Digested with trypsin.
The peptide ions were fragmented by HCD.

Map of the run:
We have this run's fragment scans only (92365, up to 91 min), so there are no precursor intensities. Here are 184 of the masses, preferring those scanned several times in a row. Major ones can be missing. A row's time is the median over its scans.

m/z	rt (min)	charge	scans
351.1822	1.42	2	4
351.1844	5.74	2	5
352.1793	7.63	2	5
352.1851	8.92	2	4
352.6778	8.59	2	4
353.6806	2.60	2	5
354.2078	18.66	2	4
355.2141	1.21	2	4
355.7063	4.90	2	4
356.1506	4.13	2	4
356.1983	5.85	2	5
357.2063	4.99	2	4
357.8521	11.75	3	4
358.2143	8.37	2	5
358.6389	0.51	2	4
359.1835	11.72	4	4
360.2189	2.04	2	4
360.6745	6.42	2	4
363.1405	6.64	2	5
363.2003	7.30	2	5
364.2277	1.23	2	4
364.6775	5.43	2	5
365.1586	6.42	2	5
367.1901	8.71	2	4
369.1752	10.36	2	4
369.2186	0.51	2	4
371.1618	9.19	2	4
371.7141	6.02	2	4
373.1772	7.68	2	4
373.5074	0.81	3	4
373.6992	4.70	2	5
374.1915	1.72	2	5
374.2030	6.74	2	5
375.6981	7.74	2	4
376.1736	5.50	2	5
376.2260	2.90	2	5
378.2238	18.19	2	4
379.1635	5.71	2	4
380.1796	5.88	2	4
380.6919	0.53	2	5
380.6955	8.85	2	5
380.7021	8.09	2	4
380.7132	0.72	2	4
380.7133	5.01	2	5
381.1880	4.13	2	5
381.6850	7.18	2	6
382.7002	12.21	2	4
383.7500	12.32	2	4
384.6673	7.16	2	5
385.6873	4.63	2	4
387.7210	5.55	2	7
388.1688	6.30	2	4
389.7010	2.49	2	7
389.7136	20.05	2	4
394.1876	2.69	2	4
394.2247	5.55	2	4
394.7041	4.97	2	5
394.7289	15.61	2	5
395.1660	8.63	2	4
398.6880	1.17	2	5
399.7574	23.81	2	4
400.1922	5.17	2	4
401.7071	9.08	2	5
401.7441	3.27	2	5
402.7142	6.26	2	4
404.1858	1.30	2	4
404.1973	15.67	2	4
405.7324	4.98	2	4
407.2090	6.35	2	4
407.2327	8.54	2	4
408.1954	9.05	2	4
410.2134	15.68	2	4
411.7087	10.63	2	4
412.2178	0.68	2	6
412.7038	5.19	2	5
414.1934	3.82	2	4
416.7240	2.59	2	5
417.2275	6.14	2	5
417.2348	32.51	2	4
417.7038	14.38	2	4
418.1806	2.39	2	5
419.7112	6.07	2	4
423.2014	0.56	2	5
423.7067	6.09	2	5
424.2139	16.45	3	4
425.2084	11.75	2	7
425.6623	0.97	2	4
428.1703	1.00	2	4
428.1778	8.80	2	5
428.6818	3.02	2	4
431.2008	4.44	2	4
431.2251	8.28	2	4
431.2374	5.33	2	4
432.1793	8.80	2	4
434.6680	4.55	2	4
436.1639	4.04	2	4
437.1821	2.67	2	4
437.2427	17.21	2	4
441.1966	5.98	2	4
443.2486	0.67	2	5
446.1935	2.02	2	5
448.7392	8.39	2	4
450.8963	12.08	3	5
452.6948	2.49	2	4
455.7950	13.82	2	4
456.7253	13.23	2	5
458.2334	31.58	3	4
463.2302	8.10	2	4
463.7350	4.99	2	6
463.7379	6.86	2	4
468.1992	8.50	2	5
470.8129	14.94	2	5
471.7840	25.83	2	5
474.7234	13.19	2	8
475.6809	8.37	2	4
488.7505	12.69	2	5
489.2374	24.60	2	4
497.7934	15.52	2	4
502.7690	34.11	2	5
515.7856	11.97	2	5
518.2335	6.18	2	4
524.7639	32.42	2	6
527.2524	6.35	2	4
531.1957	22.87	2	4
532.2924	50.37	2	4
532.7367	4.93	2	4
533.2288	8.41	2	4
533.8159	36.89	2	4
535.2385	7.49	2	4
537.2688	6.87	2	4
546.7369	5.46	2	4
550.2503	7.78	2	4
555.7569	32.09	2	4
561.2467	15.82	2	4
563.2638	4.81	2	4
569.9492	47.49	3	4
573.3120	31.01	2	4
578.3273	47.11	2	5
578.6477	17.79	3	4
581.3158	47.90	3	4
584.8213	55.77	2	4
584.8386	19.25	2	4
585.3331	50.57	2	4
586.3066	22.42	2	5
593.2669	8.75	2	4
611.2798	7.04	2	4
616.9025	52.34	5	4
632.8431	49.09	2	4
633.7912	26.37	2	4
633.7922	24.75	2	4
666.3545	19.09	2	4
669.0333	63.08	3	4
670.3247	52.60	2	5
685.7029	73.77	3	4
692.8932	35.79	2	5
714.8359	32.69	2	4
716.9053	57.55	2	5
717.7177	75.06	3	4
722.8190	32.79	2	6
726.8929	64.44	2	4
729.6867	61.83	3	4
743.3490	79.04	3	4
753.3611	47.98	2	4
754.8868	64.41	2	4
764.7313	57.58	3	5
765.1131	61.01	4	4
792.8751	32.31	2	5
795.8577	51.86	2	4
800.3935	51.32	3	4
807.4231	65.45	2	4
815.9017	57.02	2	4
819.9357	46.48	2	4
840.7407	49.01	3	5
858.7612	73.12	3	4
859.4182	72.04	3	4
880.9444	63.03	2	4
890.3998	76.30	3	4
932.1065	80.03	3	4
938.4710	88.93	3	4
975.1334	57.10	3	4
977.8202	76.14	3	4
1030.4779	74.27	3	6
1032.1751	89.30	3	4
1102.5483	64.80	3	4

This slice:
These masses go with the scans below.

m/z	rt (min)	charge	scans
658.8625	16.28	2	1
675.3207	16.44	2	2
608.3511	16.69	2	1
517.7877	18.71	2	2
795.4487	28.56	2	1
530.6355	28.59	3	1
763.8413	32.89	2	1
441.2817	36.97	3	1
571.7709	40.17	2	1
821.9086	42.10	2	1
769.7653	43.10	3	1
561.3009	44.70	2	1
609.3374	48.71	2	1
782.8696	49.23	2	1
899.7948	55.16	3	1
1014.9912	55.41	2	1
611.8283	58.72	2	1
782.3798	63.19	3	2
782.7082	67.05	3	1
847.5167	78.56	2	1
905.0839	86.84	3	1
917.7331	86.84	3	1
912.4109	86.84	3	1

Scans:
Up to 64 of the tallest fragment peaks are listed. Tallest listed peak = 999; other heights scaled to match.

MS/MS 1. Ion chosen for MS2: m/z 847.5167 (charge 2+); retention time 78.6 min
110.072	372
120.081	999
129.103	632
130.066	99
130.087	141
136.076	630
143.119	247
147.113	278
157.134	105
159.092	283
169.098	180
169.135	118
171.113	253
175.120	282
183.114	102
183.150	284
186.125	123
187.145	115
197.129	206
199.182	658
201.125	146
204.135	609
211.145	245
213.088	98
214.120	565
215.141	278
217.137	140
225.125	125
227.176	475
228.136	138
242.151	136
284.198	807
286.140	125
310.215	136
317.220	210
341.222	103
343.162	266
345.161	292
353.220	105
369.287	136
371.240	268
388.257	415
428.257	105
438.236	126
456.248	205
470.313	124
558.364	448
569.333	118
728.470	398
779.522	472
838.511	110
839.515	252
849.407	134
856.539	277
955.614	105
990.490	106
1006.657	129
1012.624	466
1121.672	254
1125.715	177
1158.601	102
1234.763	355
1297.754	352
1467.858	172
Rank 1: ILGLGDLGVQGIGIAIGK [0.99]
Identified fragments:
| m/z | ion |
|---|---|
| 129.103 | y1-H2O |
| 130.087 | y1-NH3 |
| 147.113 | y1 |
| 186.125 | y2-H2O |
| 199.182 | a2 |
| 204.135 | y2 |
| 227.176 | b2 |
| 228.136 | internal-GLG |
| 242.151 | internal-GIA |
| 284.198 | b3 |
| 286.140 | internal-LGD |
| 317.220 | y3 |
| 341.222 | internal-LGLG |
| 343.162 | internal-GLGD |
| 388.257 | y4 |
| 558.364 | y6 |
| 569.333 | b6 |
| 728.470 | y8 |
| 838.511 | b9 |
| 1012.624 | y11 |
| 1125.715 | y12 |
| 1297.754 | y14 |
| 1467.858 | y16 |

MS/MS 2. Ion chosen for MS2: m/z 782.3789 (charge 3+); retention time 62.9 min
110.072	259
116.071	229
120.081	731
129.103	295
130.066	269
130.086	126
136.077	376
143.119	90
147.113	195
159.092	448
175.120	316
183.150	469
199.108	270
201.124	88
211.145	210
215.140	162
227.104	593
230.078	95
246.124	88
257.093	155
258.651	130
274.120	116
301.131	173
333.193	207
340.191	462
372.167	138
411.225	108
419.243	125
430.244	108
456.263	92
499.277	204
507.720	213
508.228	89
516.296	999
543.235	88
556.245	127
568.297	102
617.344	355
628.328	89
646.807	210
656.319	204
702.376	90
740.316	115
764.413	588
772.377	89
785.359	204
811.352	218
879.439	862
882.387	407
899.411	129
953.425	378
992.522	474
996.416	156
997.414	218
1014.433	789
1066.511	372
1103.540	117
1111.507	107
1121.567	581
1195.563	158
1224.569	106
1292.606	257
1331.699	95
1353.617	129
Rank 1: YHANGLDNEPIEIDFTPPFR [0.99]
Identified fragments:
| m/z | ion |
|---|---|
| 110.072 | imm(H) |
| 120.081 | imm(F) |
| 136.077 | imm(Y) |
| 175.120 | y1 |
| 183.150 | internal-PI-CO |
| 199.108 | internal-TP |
| 211.145 | internal-PI |
| 227.104 | internal-EP |
| 230.078 | internal-DN |
| 258.651 | y4++ |
| 301.131 | b2 |
| 340.191 | internal-EPI |
| 372.167 | b3 |
| 419.243 | y3 |
| 507.720 | b9++ |
| 516.296 | y4 |
| 543.235 | b5 |
| 556.245 | b10++ |
| 568.297 | internal-PIEID |
| 617.344 | y5 |
| 656.319 | b6 |
| 764.413 | y6 |
| 879.439 | y7 |
| 992.522 | y8 |
| 996.416 | b9-H2O |
| 997.414 | b9-NH3 |
| 1014.433 | b9 |
| 1121.567 | y9 |
| 1224.569 | b11 |
| 1331.699 | y11 |
| 1353.617 | b12 |

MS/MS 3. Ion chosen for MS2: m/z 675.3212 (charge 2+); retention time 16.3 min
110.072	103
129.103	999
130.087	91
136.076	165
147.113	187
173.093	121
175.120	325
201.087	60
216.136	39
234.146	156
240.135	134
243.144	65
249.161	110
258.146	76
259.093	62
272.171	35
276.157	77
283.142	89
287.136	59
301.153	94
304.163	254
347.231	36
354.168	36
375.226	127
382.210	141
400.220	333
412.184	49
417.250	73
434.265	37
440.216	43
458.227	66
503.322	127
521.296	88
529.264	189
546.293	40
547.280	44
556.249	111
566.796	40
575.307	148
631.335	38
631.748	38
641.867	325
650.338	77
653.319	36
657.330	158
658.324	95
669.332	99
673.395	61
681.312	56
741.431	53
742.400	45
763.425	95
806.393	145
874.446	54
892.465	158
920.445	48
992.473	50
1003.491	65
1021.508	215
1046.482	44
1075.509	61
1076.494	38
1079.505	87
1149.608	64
Rank 1: unidentified

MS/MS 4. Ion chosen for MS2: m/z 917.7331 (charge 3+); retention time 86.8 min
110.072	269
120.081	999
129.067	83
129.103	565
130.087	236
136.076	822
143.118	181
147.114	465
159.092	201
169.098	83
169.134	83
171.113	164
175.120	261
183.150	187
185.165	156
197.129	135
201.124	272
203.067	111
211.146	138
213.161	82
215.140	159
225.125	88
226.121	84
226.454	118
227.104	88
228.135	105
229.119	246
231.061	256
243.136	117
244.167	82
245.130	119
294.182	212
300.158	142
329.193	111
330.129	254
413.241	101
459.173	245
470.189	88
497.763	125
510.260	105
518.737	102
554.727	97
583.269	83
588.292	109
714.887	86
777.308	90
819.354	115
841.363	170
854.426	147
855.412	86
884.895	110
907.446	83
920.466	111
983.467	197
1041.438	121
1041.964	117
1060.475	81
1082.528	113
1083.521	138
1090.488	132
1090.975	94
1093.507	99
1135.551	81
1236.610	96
Rank 1: DDVELVAVNDPFISTDYMTYMFK, carrying a potassium ion in place of a proton (+37.956 Da) at an undetermined site [0.40]
Identified fragments:
| m/z | ion |
|---|---|
| 120.081 | imm(F) |
| 129.103 | y1-H2O |
| 130.087 | y1-NH3 |
| 136.076 | imm(Y) |
| 147.114 | y1 |
| 203.067 | a2 |
| 231.061 | b2 |
| 294.182 | y2 |
| 330.129 | b3 |
| 413.241 | internal-ELVA |
| 459.173 | b4 |
| 588.292 | y4 |
| 1090.488 | y18++ |

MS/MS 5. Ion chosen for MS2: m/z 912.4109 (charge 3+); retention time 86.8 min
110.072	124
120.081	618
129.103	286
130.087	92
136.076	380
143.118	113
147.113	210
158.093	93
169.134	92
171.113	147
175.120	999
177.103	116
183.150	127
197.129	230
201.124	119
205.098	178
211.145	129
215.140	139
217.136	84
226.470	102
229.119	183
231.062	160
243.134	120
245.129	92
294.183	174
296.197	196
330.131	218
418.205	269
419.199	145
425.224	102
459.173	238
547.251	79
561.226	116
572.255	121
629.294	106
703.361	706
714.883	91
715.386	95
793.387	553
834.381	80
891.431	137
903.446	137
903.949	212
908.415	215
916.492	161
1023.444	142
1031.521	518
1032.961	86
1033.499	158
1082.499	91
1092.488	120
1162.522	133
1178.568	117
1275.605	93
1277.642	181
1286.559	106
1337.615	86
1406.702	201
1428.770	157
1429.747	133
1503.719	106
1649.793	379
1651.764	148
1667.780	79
Rank 1: DDVELVAVNDPFISTDYMTYMFK, carrying a sodium ion in place of a proton (+21.982 Da) at an undetermined site [0.40]
Identified fragments:
| m/z | ion |
|---|---|
| 120.081 | imm(F) |
| 129.103 | y1-H2O |
| 130.087 | y1-NH3 |
| 136.076 | imm(Y) |
| 147.113 | y1 |
| 231.062 | b2 |
| 294.183 | y2 |
| 330.131 | b3 |
| 425.224 | y3 |
| 459.173 | b4 |
| 572.255 | b5 |
| 1032.961 | y17++ |
| 1082.499 | y18++ |
| 1092.488 | b10 |
| 1286.559 | y10 |

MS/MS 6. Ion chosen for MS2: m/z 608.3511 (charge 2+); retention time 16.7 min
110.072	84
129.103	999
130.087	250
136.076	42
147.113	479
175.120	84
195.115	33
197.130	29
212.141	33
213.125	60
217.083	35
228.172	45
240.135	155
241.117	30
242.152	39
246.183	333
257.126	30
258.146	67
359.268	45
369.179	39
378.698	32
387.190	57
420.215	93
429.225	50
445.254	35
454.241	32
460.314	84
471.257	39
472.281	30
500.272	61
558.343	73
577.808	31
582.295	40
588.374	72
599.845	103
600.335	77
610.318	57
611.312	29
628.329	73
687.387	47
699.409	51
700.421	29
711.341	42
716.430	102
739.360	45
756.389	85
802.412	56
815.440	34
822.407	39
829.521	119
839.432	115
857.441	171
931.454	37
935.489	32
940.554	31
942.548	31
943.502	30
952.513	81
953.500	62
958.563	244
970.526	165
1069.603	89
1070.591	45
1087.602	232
Rank 1: KEELQQTIVK [0.99]
Identified fragments:
| m/z | ion |
|---|---|
| 129.103 | y1-H2O |
| 130.087 | y1-NH3 |
| 147.113 | y1 |
| 228.172 | y2-H2O |
| 240.135 | b2-H2O |
| 241.117 | b2-NH3 |
| 242.152 | internal-LQ |
| 246.183 | y2 |
| 257.126 | internal-QQ |
| 258.146 | b2 |
| 359.268 | y3 |
| 369.179 | b3-H2O |
| 378.698 | b6++ |
| 387.190 | b3 |
| 420.215 | b7-H2O++ |
| 429.225 | b7++ |
| 460.314 | y4 |
| 471.257 | internal-LQQT |
| 472.281 | a4 |
| 500.272 | b4 |
| 588.374 | y5 |
| 599.845 | prec-NH3++ |
| 600.335 | a5 |
| 610.318 | b5-H2O |
| 611.312 | b5-NH3 |
| 628.329 | b5 |
| 699.409 | y6-NH3 |
| 716.430 | y6 |
| 739.360 | b6-NH3 |
| 756.389 | b6 |
| 829.521 | y7 |
| 839.432 | b7-H2O |
| 857.441 | b7 |
| 940.554 | y8-H2O |
| 952.513 | b8-H2O |
| 953.500 | b8-NH3 |
| 958.563 | y8 |
| 970.526 | b8 |
| 1069.603 | b9 |
| 1070.591 | y9-NH3 |
| 1087.602 | y9 |

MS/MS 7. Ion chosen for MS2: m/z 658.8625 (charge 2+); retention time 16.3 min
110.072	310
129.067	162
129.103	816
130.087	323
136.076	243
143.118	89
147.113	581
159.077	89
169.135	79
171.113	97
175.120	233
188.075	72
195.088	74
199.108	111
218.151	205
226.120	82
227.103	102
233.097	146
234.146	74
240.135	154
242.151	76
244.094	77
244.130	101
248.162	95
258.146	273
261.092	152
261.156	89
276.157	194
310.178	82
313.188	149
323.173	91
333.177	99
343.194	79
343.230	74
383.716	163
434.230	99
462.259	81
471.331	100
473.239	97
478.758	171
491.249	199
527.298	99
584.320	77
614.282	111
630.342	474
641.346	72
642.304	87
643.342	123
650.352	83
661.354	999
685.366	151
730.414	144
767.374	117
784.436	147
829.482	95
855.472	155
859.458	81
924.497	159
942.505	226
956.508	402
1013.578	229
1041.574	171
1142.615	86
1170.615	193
Rank 1: RAGAEVTVASVEK [0.99]
Identified fragments:
| m/z | ion |
|---|---|
| 129.103 | y1-H2O |
| 130.087 | y1-NH3 |
| 147.113 | y1 |
| 258.146 | y2-H2O |
| 276.157 | y2 |
| 383.716 | b8-H2O++ |
| 462.259 | y4 |
| 584.320 | b6 |
| 650.352 | prec-NH3++ |
| 685.366 | b7 |
| 784.436 | b8 |
| 855.472 | b9 |
| 924.497 | b10-H2O |
| 942.505 | b10 |
| 1013.578 | a11 |
| 1041.574 | b11 |
| 1142.615 | y12-H2O |
| 1170.615 | b12 |

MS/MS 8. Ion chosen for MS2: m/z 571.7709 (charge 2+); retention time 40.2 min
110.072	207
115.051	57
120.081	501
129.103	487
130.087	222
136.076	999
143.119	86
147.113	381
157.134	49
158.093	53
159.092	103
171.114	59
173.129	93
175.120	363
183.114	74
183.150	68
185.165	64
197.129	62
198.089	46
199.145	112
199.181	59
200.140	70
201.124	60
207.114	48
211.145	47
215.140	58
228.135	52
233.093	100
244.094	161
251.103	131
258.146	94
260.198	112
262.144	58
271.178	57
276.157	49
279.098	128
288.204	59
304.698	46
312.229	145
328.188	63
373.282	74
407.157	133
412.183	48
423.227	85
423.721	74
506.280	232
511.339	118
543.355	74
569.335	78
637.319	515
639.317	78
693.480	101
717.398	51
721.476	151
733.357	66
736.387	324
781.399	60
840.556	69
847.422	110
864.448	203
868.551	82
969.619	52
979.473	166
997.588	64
Rank 1: YDQVMSMIR [0.99]
Identified fragments:
| m/z | ion |
|---|---|
| 136.076 | imm(Y) |
| 158.093 | y1-NH3 |
| 175.120 | y1 |
| 200.140 | internal-QV-CO |
| 228.135 | internal-QV |
| 244.094 | internal-DQ |
| 251.103 | a2 |
| 271.178 | y2-NH3 |
| 279.098 | b2 |
| 288.204 | y2 |
| 407.157 | b3 |
| 423.721 | y7-H2O++ |
| 506.280 | y4 |
| 637.319 | y5 |
| 736.387 | y6 |
| 847.422 | y7-NH3 |
| 864.448 | y7 |
| 979.473 | y8 |

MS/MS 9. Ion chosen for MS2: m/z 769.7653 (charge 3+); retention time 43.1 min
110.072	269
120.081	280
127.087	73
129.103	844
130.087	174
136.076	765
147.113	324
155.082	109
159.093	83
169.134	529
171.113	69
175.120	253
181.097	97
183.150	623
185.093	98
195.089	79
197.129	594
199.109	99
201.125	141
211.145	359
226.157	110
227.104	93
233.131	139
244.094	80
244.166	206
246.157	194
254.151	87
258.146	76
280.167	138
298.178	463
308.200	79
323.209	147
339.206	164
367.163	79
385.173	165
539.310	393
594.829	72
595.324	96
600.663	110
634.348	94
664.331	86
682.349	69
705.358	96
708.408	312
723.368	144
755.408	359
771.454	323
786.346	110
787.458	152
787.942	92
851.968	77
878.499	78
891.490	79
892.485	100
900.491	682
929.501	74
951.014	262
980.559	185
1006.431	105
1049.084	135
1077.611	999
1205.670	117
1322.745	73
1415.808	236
Rank 1: unknown

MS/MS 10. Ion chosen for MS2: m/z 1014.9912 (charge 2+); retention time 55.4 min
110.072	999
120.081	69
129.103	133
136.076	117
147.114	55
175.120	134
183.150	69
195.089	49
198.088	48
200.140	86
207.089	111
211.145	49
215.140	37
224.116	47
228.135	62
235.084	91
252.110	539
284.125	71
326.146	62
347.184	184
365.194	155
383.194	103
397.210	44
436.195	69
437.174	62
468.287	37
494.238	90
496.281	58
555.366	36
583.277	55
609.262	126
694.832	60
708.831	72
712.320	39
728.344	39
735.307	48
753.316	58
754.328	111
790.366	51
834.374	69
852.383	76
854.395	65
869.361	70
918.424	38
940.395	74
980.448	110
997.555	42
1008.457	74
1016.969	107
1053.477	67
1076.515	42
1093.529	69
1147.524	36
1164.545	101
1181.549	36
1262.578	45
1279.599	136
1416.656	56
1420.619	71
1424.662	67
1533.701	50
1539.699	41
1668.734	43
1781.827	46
Rank 1: LPGEVISEEYSLEYGTDK [0.90]
Identified fragments:
| m/z | ion |
|---|---|
| 129.103 | y1-H2O |
| 136.076 | imm(Y) |
| 147.114 | y1 |
| 183.150 | a2 |
| 211.145 | b2 |
| 397.210 | b4 |
| 468.287 | a5 |
| 496.281 | b5 |
| 583.277 | y5 |
| 712.320 | y6 |
| 1420.619 | y12 |
| 1533.701 | y13 |

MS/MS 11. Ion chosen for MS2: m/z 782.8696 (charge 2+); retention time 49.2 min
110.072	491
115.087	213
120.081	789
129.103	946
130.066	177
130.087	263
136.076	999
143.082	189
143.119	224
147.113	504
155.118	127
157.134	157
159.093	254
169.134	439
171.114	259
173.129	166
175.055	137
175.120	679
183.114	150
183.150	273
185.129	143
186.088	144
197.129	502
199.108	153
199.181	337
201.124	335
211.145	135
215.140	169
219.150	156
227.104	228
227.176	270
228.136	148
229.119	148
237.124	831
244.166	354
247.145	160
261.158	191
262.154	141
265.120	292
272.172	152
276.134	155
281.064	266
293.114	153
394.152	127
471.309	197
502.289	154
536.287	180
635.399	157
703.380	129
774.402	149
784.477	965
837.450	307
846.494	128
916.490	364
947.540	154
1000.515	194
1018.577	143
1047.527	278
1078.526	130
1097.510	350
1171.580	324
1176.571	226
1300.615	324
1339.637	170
Rank 1: TYEGNYSDFIISR [0.99]
Identified fragments:
| m/z | ion |
|---|---|
| 120.081 | imm(F) |
| 136.076 | imm(Y) |
| 175.120 | y1 |
| 237.124 | a2 |
| 262.154 | y2 |
| 265.120 | b2 |
| 837.450 | y7 |
| 1000.515 | y8 |
| 1171.580 | y10 |
| 1300.615 | y11 |
Further peaks fit a co-eluting peptide: ILYEMGGVTENIAR, charge 2, m/z 783.41; its peaks: b2 227.176, y6 703.380, y9 916.490, y10 1047.527, y11 1176.571, y12 1339.637

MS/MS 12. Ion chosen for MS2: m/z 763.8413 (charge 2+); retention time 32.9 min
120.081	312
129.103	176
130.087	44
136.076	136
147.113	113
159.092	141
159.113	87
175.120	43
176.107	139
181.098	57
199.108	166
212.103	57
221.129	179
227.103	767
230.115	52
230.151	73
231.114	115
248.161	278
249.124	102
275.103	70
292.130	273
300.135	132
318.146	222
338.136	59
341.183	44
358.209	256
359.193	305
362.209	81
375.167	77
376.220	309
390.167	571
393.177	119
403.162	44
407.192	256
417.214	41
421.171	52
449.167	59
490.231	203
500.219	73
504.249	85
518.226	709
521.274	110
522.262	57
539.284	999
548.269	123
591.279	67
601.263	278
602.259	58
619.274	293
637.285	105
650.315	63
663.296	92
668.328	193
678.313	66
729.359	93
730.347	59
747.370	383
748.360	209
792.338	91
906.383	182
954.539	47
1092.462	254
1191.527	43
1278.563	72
Rank 1: FTSVWNEDGESQK [0.99]
Identified fragments:
| m/z | ion |
|---|---|
| 120.081 | imm(F) |
| 129.103 | y1-H2O |
| 130.087 | y1-NH3 |
| 147.113 | y1 |
| 159.092 | imm(W) |
| 221.129 | a2 |
| 231.114 | b2-H2O |
| 249.124 | b2 |
| 318.146 | b3-H2O |
| 417.214 | b4-H2O |
| 548.269 | y5 |
| 663.296 | y6 |
| 792.338 | y7 |
| 906.383 | y8 |
| 1092.462 | y9 |
| 1191.527 | y10 |
| 1278.563 | y11 |

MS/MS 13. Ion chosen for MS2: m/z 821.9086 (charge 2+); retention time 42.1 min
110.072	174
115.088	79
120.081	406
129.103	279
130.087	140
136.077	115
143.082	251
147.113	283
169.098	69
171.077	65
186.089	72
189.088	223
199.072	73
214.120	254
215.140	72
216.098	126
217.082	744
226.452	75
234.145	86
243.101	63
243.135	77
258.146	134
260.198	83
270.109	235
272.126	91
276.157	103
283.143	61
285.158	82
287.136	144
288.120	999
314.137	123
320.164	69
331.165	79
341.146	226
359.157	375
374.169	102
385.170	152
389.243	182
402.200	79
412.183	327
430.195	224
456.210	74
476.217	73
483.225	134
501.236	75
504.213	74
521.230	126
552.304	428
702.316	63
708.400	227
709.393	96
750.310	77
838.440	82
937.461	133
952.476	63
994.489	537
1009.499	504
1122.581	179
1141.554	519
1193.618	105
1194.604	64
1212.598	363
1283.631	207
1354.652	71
Rank 1: FSTNAIGNSNYDVIK [0.99]
Identified fragments:
| m/z | ion |
|---|---|
| 120.081 | imm(F) |
| 129.103 | y1-H2O |
| 130.087 | y1-NH3 |
| 136.077 | imm(Y) |
| 147.113 | y1 |
| 260.198 | y2 |
| 504.213 | b5-NH3 |
| 838.440 | y7 |
| 952.476 | y8 |
| 1009.499 | y9 |
| 1122.581 | y10 |
| 1193.618 | y11 |
Further peaks fit a co-eluting peptide: SEAAAAFGNDGVYLEK, charge 2, m/z 821.39; its peaks: b2 217.082, y2 276.157, b3 288.120, b4 359.157, y3 389.243, b5 430.195, b6 501.236, y4 552.304, y6 708.400, y8 937.461, y9 994.489, y10 1141.554, y11 1212.598, y12 1283.631

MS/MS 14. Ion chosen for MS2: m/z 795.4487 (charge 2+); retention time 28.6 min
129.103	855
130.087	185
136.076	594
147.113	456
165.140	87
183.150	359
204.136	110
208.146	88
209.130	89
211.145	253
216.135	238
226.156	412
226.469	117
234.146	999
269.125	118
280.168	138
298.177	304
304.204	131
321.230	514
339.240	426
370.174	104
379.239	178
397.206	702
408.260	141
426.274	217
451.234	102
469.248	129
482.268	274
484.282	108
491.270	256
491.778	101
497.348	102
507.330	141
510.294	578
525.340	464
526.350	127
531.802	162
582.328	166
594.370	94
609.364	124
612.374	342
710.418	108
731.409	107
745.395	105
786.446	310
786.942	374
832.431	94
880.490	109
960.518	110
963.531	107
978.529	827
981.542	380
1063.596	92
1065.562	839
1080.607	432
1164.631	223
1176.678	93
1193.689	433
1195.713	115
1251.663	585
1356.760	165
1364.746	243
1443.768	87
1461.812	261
Rank 1: KPLSVSPGNTVLYSK [0.99]
Identified fragments:
| m/z | ion |
|---|---|
| 129.103 | y1-H2O |
| 130.087 | y1-NH3 |
| 136.076 | imm(Y) |
| 147.113 | y1 |
| 183.150 | internal-PL-CO |
| 208.146 | b2-H2O |
| 209.130 | b2-NH3 |
| 211.145 | internal-PL |
| 216.135 | y2-H2O |
| 226.156 | b2 |
| 234.146 | y2 |
| 269.125 | internal-PGN |
| 280.168 | internal-PLS-H2O |
| 298.177 | internal-PLS |
| 321.230 | b3-H2O |
| 339.240 | b3 |
| 370.174 | internal-PGNT |
| 397.206 | y3 |
| 408.260 | b4-H2O |
| 426.274 | b4 |
| 482.268 | b10-H2O++ |
| 484.282 | internal-PLSVS |
| 491.270 | b10++ |
| 497.348 | a5 |
| 507.330 | b5-H2O |
| 510.294 | y4 |
| 525.340 | b5 |
| 531.802 | b11-H2O++ |
| 582.328 | internal-PGNTVL |
| 594.370 | b6-H2O |
| 609.364 | y5 |
| 612.374 | b6 |
| 710.418 | y6 |
| 731.409 | y14++ |
| 786.446 | prec-H2O++ |
| 786.942 | prec-NH3++ |
| 880.490 | b9 |
| 960.518 | y9-H2O |
| 963.531 | b10-H2O |
| 978.529 | y9 |
| 981.542 | b10 |
| 1065.562 | y10 |
| 1080.607 | b11 |
| 1164.631 | y11 |
| 1176.678 | b12-NH3 |
| 1193.689 | b12 |
| 1251.663 | y12 |
| 1356.760 | b13 |
| 1364.746 | y13 |
| 1461.812 | y14 |

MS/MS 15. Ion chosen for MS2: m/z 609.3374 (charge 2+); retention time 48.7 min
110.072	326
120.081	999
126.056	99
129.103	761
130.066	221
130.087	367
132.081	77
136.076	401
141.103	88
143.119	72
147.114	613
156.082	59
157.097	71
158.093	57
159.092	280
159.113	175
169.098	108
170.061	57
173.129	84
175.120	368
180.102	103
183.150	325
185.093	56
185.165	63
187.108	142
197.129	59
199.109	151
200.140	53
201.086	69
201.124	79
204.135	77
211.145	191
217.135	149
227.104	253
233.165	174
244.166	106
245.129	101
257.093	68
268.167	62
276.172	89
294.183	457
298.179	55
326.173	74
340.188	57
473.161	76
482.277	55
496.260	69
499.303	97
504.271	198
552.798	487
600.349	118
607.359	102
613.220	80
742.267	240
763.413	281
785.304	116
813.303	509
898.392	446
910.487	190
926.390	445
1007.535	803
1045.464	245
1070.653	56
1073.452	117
Rank 1: no peptide assigned

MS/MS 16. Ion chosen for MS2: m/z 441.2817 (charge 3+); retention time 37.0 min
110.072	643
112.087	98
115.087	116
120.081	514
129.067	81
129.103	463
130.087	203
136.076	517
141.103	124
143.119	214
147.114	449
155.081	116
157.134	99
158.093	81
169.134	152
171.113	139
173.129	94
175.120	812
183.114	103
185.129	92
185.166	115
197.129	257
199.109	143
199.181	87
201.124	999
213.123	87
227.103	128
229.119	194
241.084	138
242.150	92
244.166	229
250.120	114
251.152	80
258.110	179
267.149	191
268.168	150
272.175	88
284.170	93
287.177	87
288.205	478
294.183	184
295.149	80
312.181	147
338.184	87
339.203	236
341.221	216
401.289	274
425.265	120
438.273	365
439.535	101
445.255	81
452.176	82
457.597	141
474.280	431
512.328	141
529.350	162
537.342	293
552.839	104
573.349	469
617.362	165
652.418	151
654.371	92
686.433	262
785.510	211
Rank 1: VPGLAVVIVGNRK [0.99]
Identified fragments:
| m/z | ion |
|---|---|
| 112.087 | imm(R-NH3) |
| 129.103 | y1-H2O |
| 130.087 | y1-NH3 |
| 147.114 | y1 |
| 169.134 | a2 |
| 197.129 | b2 |
| 242.150 | internal-GLA |
| 268.168 | internal-PGL |
| 287.177 | y5++ |
| 339.203 | internal-PGLA |
| 341.221 | internal-GLAV |
| 438.273 | b5 |
| 474.280 | y4 |
| 537.342 | b6 |
| 573.349 | y5 |
| 686.433 | y6 |

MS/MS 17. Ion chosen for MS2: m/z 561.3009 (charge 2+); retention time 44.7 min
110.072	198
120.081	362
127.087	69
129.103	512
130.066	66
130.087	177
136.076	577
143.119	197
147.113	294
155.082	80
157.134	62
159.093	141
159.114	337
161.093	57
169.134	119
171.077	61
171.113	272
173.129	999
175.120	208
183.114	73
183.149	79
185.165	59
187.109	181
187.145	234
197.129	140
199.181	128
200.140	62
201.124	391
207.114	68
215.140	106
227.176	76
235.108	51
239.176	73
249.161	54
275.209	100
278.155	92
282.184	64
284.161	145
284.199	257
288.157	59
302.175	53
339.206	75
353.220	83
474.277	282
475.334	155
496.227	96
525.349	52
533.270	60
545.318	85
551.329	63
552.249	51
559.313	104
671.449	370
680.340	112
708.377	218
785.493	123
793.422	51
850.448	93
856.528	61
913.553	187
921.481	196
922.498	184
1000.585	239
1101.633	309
Rank 1: SIAGLFSAEAR [0.50]; or SLAGLFSSPSR [0.40]
Identified fragments, taking the likeliest candidate:
| m/z | ion |
|---|---|
| 120.081 | imm(F) |
| 173.129 | a2 |
| 175.120 | y1 |
| 183.114 | b2-H2O |
| 201.124 | b2 |
| 533.270 | y5 |
| 680.340 | y6 |
| 793.422 | y7 |
| 850.448 | y8 |
| 921.481 | y9 |

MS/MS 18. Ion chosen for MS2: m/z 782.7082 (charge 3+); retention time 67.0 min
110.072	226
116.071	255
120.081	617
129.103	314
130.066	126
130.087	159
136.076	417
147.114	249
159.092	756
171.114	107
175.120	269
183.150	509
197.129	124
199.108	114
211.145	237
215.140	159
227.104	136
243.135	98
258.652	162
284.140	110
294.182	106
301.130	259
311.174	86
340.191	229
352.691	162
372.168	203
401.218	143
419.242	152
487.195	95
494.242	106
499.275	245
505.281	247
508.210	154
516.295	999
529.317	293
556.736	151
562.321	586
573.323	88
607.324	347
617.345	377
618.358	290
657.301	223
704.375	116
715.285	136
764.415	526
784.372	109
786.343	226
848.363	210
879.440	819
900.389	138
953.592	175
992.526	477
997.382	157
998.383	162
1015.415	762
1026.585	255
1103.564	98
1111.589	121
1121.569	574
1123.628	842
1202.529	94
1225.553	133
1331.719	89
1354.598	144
Relative to scan 2, the neutral mass is about 0.99 Da heavier. Shared peaks include scan 2's y3, y4, y4++, y5, y6, y7, y8 and y9. Moved by the same mass, divided by the ion's charge: scan 2's b6 to 657.301, b9 to 1015.415, b9++ to 508.210, b10++ to 556.736, b11 to 1225.553.
Rank 1: YHAN[Deamidated]GLDNEPIEIDFTPPFR [0.98]
Identified fragments:
| m/z | ion |
|---|---|
| 110.072 | imm(H) |
| 120.081 | imm(F) |
| 136.076 | imm(Y) |
| 171.114 | internal-GL |
| 175.120 | y1 |
| 183.150 | internal-PI-CO |
| 199.108 | internal-TP |
| 211.145 | internal-PI |
| 215.140 | internal-IE-CO |
| 227.104 | internal-EP |
| 243.135 | internal-IE |
| 258.652 | y4++ |
| 301.130 | b2 |
| 340.191 | internal-EPI |
| 372.168 | b3 |
| 419.242 | y3 |
| 487.195 | b4 |
| 508.210 | b9++ |
| 516.295 | y4 |
| 556.736 | b10++ |
| 617.345 | y5 |
| 657.301 | b6 |
| 764.415 | y6 |
| 879.440 | y7 |
| 992.526 | y8 |
| 998.383 | b9-NH3 |
| 1015.415 | b9 |
| 1103.564 | y9-H2O |
| 1121.569 | y9 |
| 1225.553 | b11 |
| 1354.598 | b12 |

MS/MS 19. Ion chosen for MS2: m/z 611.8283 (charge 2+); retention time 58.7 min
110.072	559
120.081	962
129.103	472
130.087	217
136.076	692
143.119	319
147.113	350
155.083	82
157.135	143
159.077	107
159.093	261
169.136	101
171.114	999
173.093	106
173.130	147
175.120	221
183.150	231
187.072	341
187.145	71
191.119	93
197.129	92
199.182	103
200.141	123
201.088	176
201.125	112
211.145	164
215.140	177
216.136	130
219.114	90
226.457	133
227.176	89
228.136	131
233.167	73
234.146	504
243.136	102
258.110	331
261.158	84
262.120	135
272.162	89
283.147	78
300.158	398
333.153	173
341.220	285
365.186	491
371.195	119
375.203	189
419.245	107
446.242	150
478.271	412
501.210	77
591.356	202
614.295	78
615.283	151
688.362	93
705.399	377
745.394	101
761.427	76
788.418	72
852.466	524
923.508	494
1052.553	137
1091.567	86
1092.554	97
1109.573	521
Rank 1: LGEAFNLLMSK [0.99]
Identified fragments:
| m/z | ion |
|---|---|
| 120.081 | imm(F) |
| 129.103 | y1-H2O |
| 130.087 | y1-NH3 |
| 143.119 | a2 |
| 147.113 | y1 |
| 159.077 | internal-GE-CO |
| 171.114 | b2 |
| 173.093 | internal-EA-CO |
| 187.072 | internal-GE |
| 191.119 | internal-AF-CO |
| 199.182 | internal-LL-CO |
| 200.141 | internal-NL-CO |
| 201.088 | internal-EA |
| 216.136 | y2-H2O |
| 219.114 | internal-AF |
| 227.176 | internal-LL |
| 228.136 | internal-NL |
| 234.146 | y2 |
| 258.110 | internal-GEA |
| 262.120 | internal-FN |
| 272.162 | a3 |
| 300.158 | b3 |
| 341.220 | internal-NLL |
| 365.186 | y3 |
| 371.195 | b4 |
| 375.203 | internal-FNL |
| 446.242 | internal-AFNL |
| 478.271 | y4 |
| 591.356 | y5 |
| 614.295 | b6-H2O |
| 615.283 | b6-NH3 |
| 705.399 | y6 |
| 745.394 | b7 |
| 852.466 | y7 |
| 923.508 | y8 |
| 1052.553 | y9 |
| 1091.567 | y10-H2O |
| 1092.554 | y10-NH3 |
| 1109.573 | y10 |

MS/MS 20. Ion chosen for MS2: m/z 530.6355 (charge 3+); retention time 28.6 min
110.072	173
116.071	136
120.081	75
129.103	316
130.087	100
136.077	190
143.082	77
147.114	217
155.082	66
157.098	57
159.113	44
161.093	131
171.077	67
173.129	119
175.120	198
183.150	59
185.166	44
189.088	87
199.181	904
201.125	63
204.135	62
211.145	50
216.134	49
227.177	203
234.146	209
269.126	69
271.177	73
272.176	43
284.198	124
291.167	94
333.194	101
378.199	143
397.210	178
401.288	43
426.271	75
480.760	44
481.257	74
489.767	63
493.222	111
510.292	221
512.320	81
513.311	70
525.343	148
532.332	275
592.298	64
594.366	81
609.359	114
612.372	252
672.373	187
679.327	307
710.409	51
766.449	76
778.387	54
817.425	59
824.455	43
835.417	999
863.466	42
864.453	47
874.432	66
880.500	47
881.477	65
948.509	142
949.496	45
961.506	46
Same neutral mass as scan 14, at another charge and at about the same time. The peaks in common include that scan's b6, b9, y1, y2, y3, y4, y5 and y6.
Rank 1: KPLSVSPGNTVLYSK [0.99]
Identified fragments:
| m/z | ion |
|---|---|
| 129.103 | y1-H2O |
| 130.087 | y1-NH3 |
| 136.077 | imm(Y) |
| 147.114 | y1 |
| 216.134 | y2-H2O |
| 234.146 | y2 |
| 269.126 | internal-PGN |
| 397.210 | y3 |
| 426.271 | b4 |
| 480.760 | y9-H2O++ |
| 481.257 | y9-NH3++ |
| 489.767 | y9++ |
| 510.292 | y4 |
| 525.343 | b5 |
| 594.366 | b6-H2O |
| 609.359 | y5 |
| 612.372 | b6 |
| 710.409 | y6 |
| 766.449 | b8 |
| 824.455 | y7 |
| 863.466 | b9-NH3 |
| 864.453 | y8-NH3 |
| 880.500 | b9 |
| 881.477 | y8 |
| 961.506 | y9-NH3 |

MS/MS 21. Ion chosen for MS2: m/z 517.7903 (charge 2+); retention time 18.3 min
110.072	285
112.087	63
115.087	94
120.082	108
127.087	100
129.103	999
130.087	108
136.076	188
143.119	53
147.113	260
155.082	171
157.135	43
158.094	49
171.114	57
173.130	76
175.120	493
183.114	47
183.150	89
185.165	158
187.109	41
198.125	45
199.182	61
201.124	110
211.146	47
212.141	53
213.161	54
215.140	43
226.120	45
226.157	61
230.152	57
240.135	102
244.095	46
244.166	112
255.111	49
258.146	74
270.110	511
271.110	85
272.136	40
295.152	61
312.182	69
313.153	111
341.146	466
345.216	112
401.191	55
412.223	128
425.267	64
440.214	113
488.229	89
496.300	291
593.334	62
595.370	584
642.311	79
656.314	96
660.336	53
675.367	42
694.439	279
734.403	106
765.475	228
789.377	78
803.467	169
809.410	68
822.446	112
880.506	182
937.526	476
Rank 1: PGDAVVALHR [0.99]
Identified fragments:
| m/z | ion |
|---|---|
| 110.072 | imm(H) |
| 112.087 | imm(R-NH3) |
| 127.087 | a2 |
| 143.119 | internal-AV-CO |
| 155.082 | b2 |
| 158.094 | y1-NH3 |
| 171.114 | internal-AV |
| 175.120 | y1 |
| 244.095 | internal-GDA |
| 270.110 | b3 |
| 295.152 | y2-NH3 |
| 312.182 | y2 |
| 313.153 | a4 |
| 341.146 | b4 |
| 412.223 | a5 |
| 425.267 | y3 |
| 440.214 | b5 |
| 496.300 | y4 |
| 595.370 | y5 |
| 694.439 | y6 |
| 765.475 | y7 |
| 880.506 | y8 |
| 937.526 | y9 |

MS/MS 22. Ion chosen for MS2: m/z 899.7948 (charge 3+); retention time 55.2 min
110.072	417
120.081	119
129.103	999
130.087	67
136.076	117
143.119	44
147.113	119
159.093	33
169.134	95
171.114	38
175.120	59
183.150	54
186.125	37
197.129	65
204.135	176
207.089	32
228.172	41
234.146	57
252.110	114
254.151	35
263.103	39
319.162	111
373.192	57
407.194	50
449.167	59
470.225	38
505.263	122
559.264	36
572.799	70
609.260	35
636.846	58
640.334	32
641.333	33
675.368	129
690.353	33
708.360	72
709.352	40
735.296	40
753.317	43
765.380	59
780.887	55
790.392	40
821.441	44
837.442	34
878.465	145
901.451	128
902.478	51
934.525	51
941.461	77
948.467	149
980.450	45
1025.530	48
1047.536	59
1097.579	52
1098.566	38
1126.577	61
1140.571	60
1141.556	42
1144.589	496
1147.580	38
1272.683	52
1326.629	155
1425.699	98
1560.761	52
Rank 1: KYDSTLGIFDADVKPVGTDGISVDGK [0.99]
Identified fragments:
| m/z | ion |
|---|---|
| 120.081 | imm(F) |
| 129.103 | y1-H2O |
| 130.087 | y1-NH3 |
| 136.076 | imm(Y) |
| 143.119 | internal-LG-CO |
| 147.113 | y1 |
| 169.134 | internal-PV-CO |
| 171.114 | internal-LG |
| 186.125 | y2-H2O |
| 197.129 | internal-PV |
| 204.135 | y2 |
| 228.172 | internal-VK |
| 254.151 | internal-PVG |
| 263.103 | internal-FD |
| 319.162 | y3 |
| 407.194 | b3 |
| 449.167 | internal-FDAD |
| 470.225 | internal-PVGTD |
| 505.263 | y5 |
| 572.799 | y12++ |
| 636.846 | y13++ |
| 675.368 | y7 |
| 690.353 | b6-H2O |
| 708.360 | b6 |
| 765.380 | b7 |
| 790.392 | y8 |
| 878.465 | b8 |
| 901.451 | y18-H2O++ |
| 948.467 | y10 |
| 1025.530 | b9 |
| 1047.536 | y11 |
| 1126.577 | y12-H2O |
| 1140.571 | b10 |
| 1144.589 | y12 |
| 1272.683 | y13 |
| 1326.629 | b12 |
| 1425.699 | b13 |

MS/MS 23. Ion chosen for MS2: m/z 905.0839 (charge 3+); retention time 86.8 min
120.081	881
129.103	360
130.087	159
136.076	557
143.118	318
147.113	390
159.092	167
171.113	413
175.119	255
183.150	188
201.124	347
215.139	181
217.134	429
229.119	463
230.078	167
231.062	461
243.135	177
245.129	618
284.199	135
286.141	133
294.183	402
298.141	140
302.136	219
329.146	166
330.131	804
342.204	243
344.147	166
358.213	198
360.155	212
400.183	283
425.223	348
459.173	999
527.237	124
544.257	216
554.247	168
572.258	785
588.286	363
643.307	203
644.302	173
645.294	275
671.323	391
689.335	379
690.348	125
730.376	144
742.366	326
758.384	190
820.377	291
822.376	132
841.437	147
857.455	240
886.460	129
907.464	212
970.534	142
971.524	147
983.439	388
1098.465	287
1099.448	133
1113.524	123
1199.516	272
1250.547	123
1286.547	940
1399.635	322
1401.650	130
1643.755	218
Rank 1: DDVELVAVNDPFISTDYMTYMFK [0.99]
Identified fragments:
| m/z | ion |
|---|---|
| 120.081 | imm(F) |
| 129.103 | y1-H2O |
| 130.087 | y1-NH3 |
| 136.076 | imm(Y) |
| 143.118 | internal-VA-CO |
| 147.113 | y1 |
| 171.113 | internal-VA |
| 201.124 | internal-IS |
| 215.139 | internal-EL-CO |
| 217.134 | internal-PF-CO |
| 229.119 | internal-VE |
| 230.078 | internal-ND |
| 231.062 | b2 |
| 243.135 | internal-EL |
| 245.129 | internal-PF |
| 284.199 | internal-LVA |
| 294.183 | y2 |
| 302.136 | a3 |
| 329.146 | internal-VND |
| 330.131 | b3 |
| 342.204 | internal-VEL |
| 344.147 | internal-DVE |
| 358.213 | internal-PFI |
| 360.155 | internal-DPF |
| 400.183 | internal-AVND |
| 425.223 | y3 |
| 459.173 | b4 |
| 554.247 | b5-H2O |
| 572.258 | b5 |
| 588.286 | y4 |
| 671.323 | b6 |
| 689.335 | y5 |
| 742.366 | b7 |
| 820.377 | y6 |
| 822.376 | y13++ |
| 841.437 | b8 |
| 983.439 | y7 |
| 1098.465 | y8 |
| 1199.516 | y9 |
| 1286.547 | y10 |
| 1399.635 | y11 |
| 1643.755 | y13 |

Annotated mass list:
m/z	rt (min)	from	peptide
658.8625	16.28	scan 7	RAGAEVTVASVEK
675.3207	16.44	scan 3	no label
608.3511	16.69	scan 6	KEELQQTIVK
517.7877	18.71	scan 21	PGDAVVALHR
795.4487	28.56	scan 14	KPLSVSPGNTVLYSK
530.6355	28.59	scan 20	KPLSVSPGNTVLYSK
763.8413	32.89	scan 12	FTSVWNEDGESQK
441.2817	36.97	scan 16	VPGLAVVIVGNRK
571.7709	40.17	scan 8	YDQVMSMIR
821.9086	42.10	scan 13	FSTNAIGNSNYDVIK
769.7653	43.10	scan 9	no label
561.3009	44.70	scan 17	SIAGLFSAEAR (uncertain)
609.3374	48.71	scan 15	no label
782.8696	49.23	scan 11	TYEGNYSDFIISR
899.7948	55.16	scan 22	KYDSTLGIFDADVKPVGTDGISVDGK
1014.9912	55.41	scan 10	LPGEVISEEYSLEYGTDK
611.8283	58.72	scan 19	LGEAFNLLMSK
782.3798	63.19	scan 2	YHANGLDNEPIEIDFTPPFR
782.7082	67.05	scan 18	YHAN[Deamidated]GLDNEPIEIDFTPPFR
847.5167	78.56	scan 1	ILGLGDLGVQGIGIAIGK
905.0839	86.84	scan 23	DDVELVAVNDPFISTDYMTYMFK
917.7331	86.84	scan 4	DDVELVAVNDPFISTDYMTYMFK, carrying a potassium ion in place of a proton (+37.956 Da) at an undetermined site (only a guess)
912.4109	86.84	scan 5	DDVELVAVNDPFISTDYMTYMFK with a sodium ion in place of a proton (+21.982 Da) (unlocalised) (only a guess)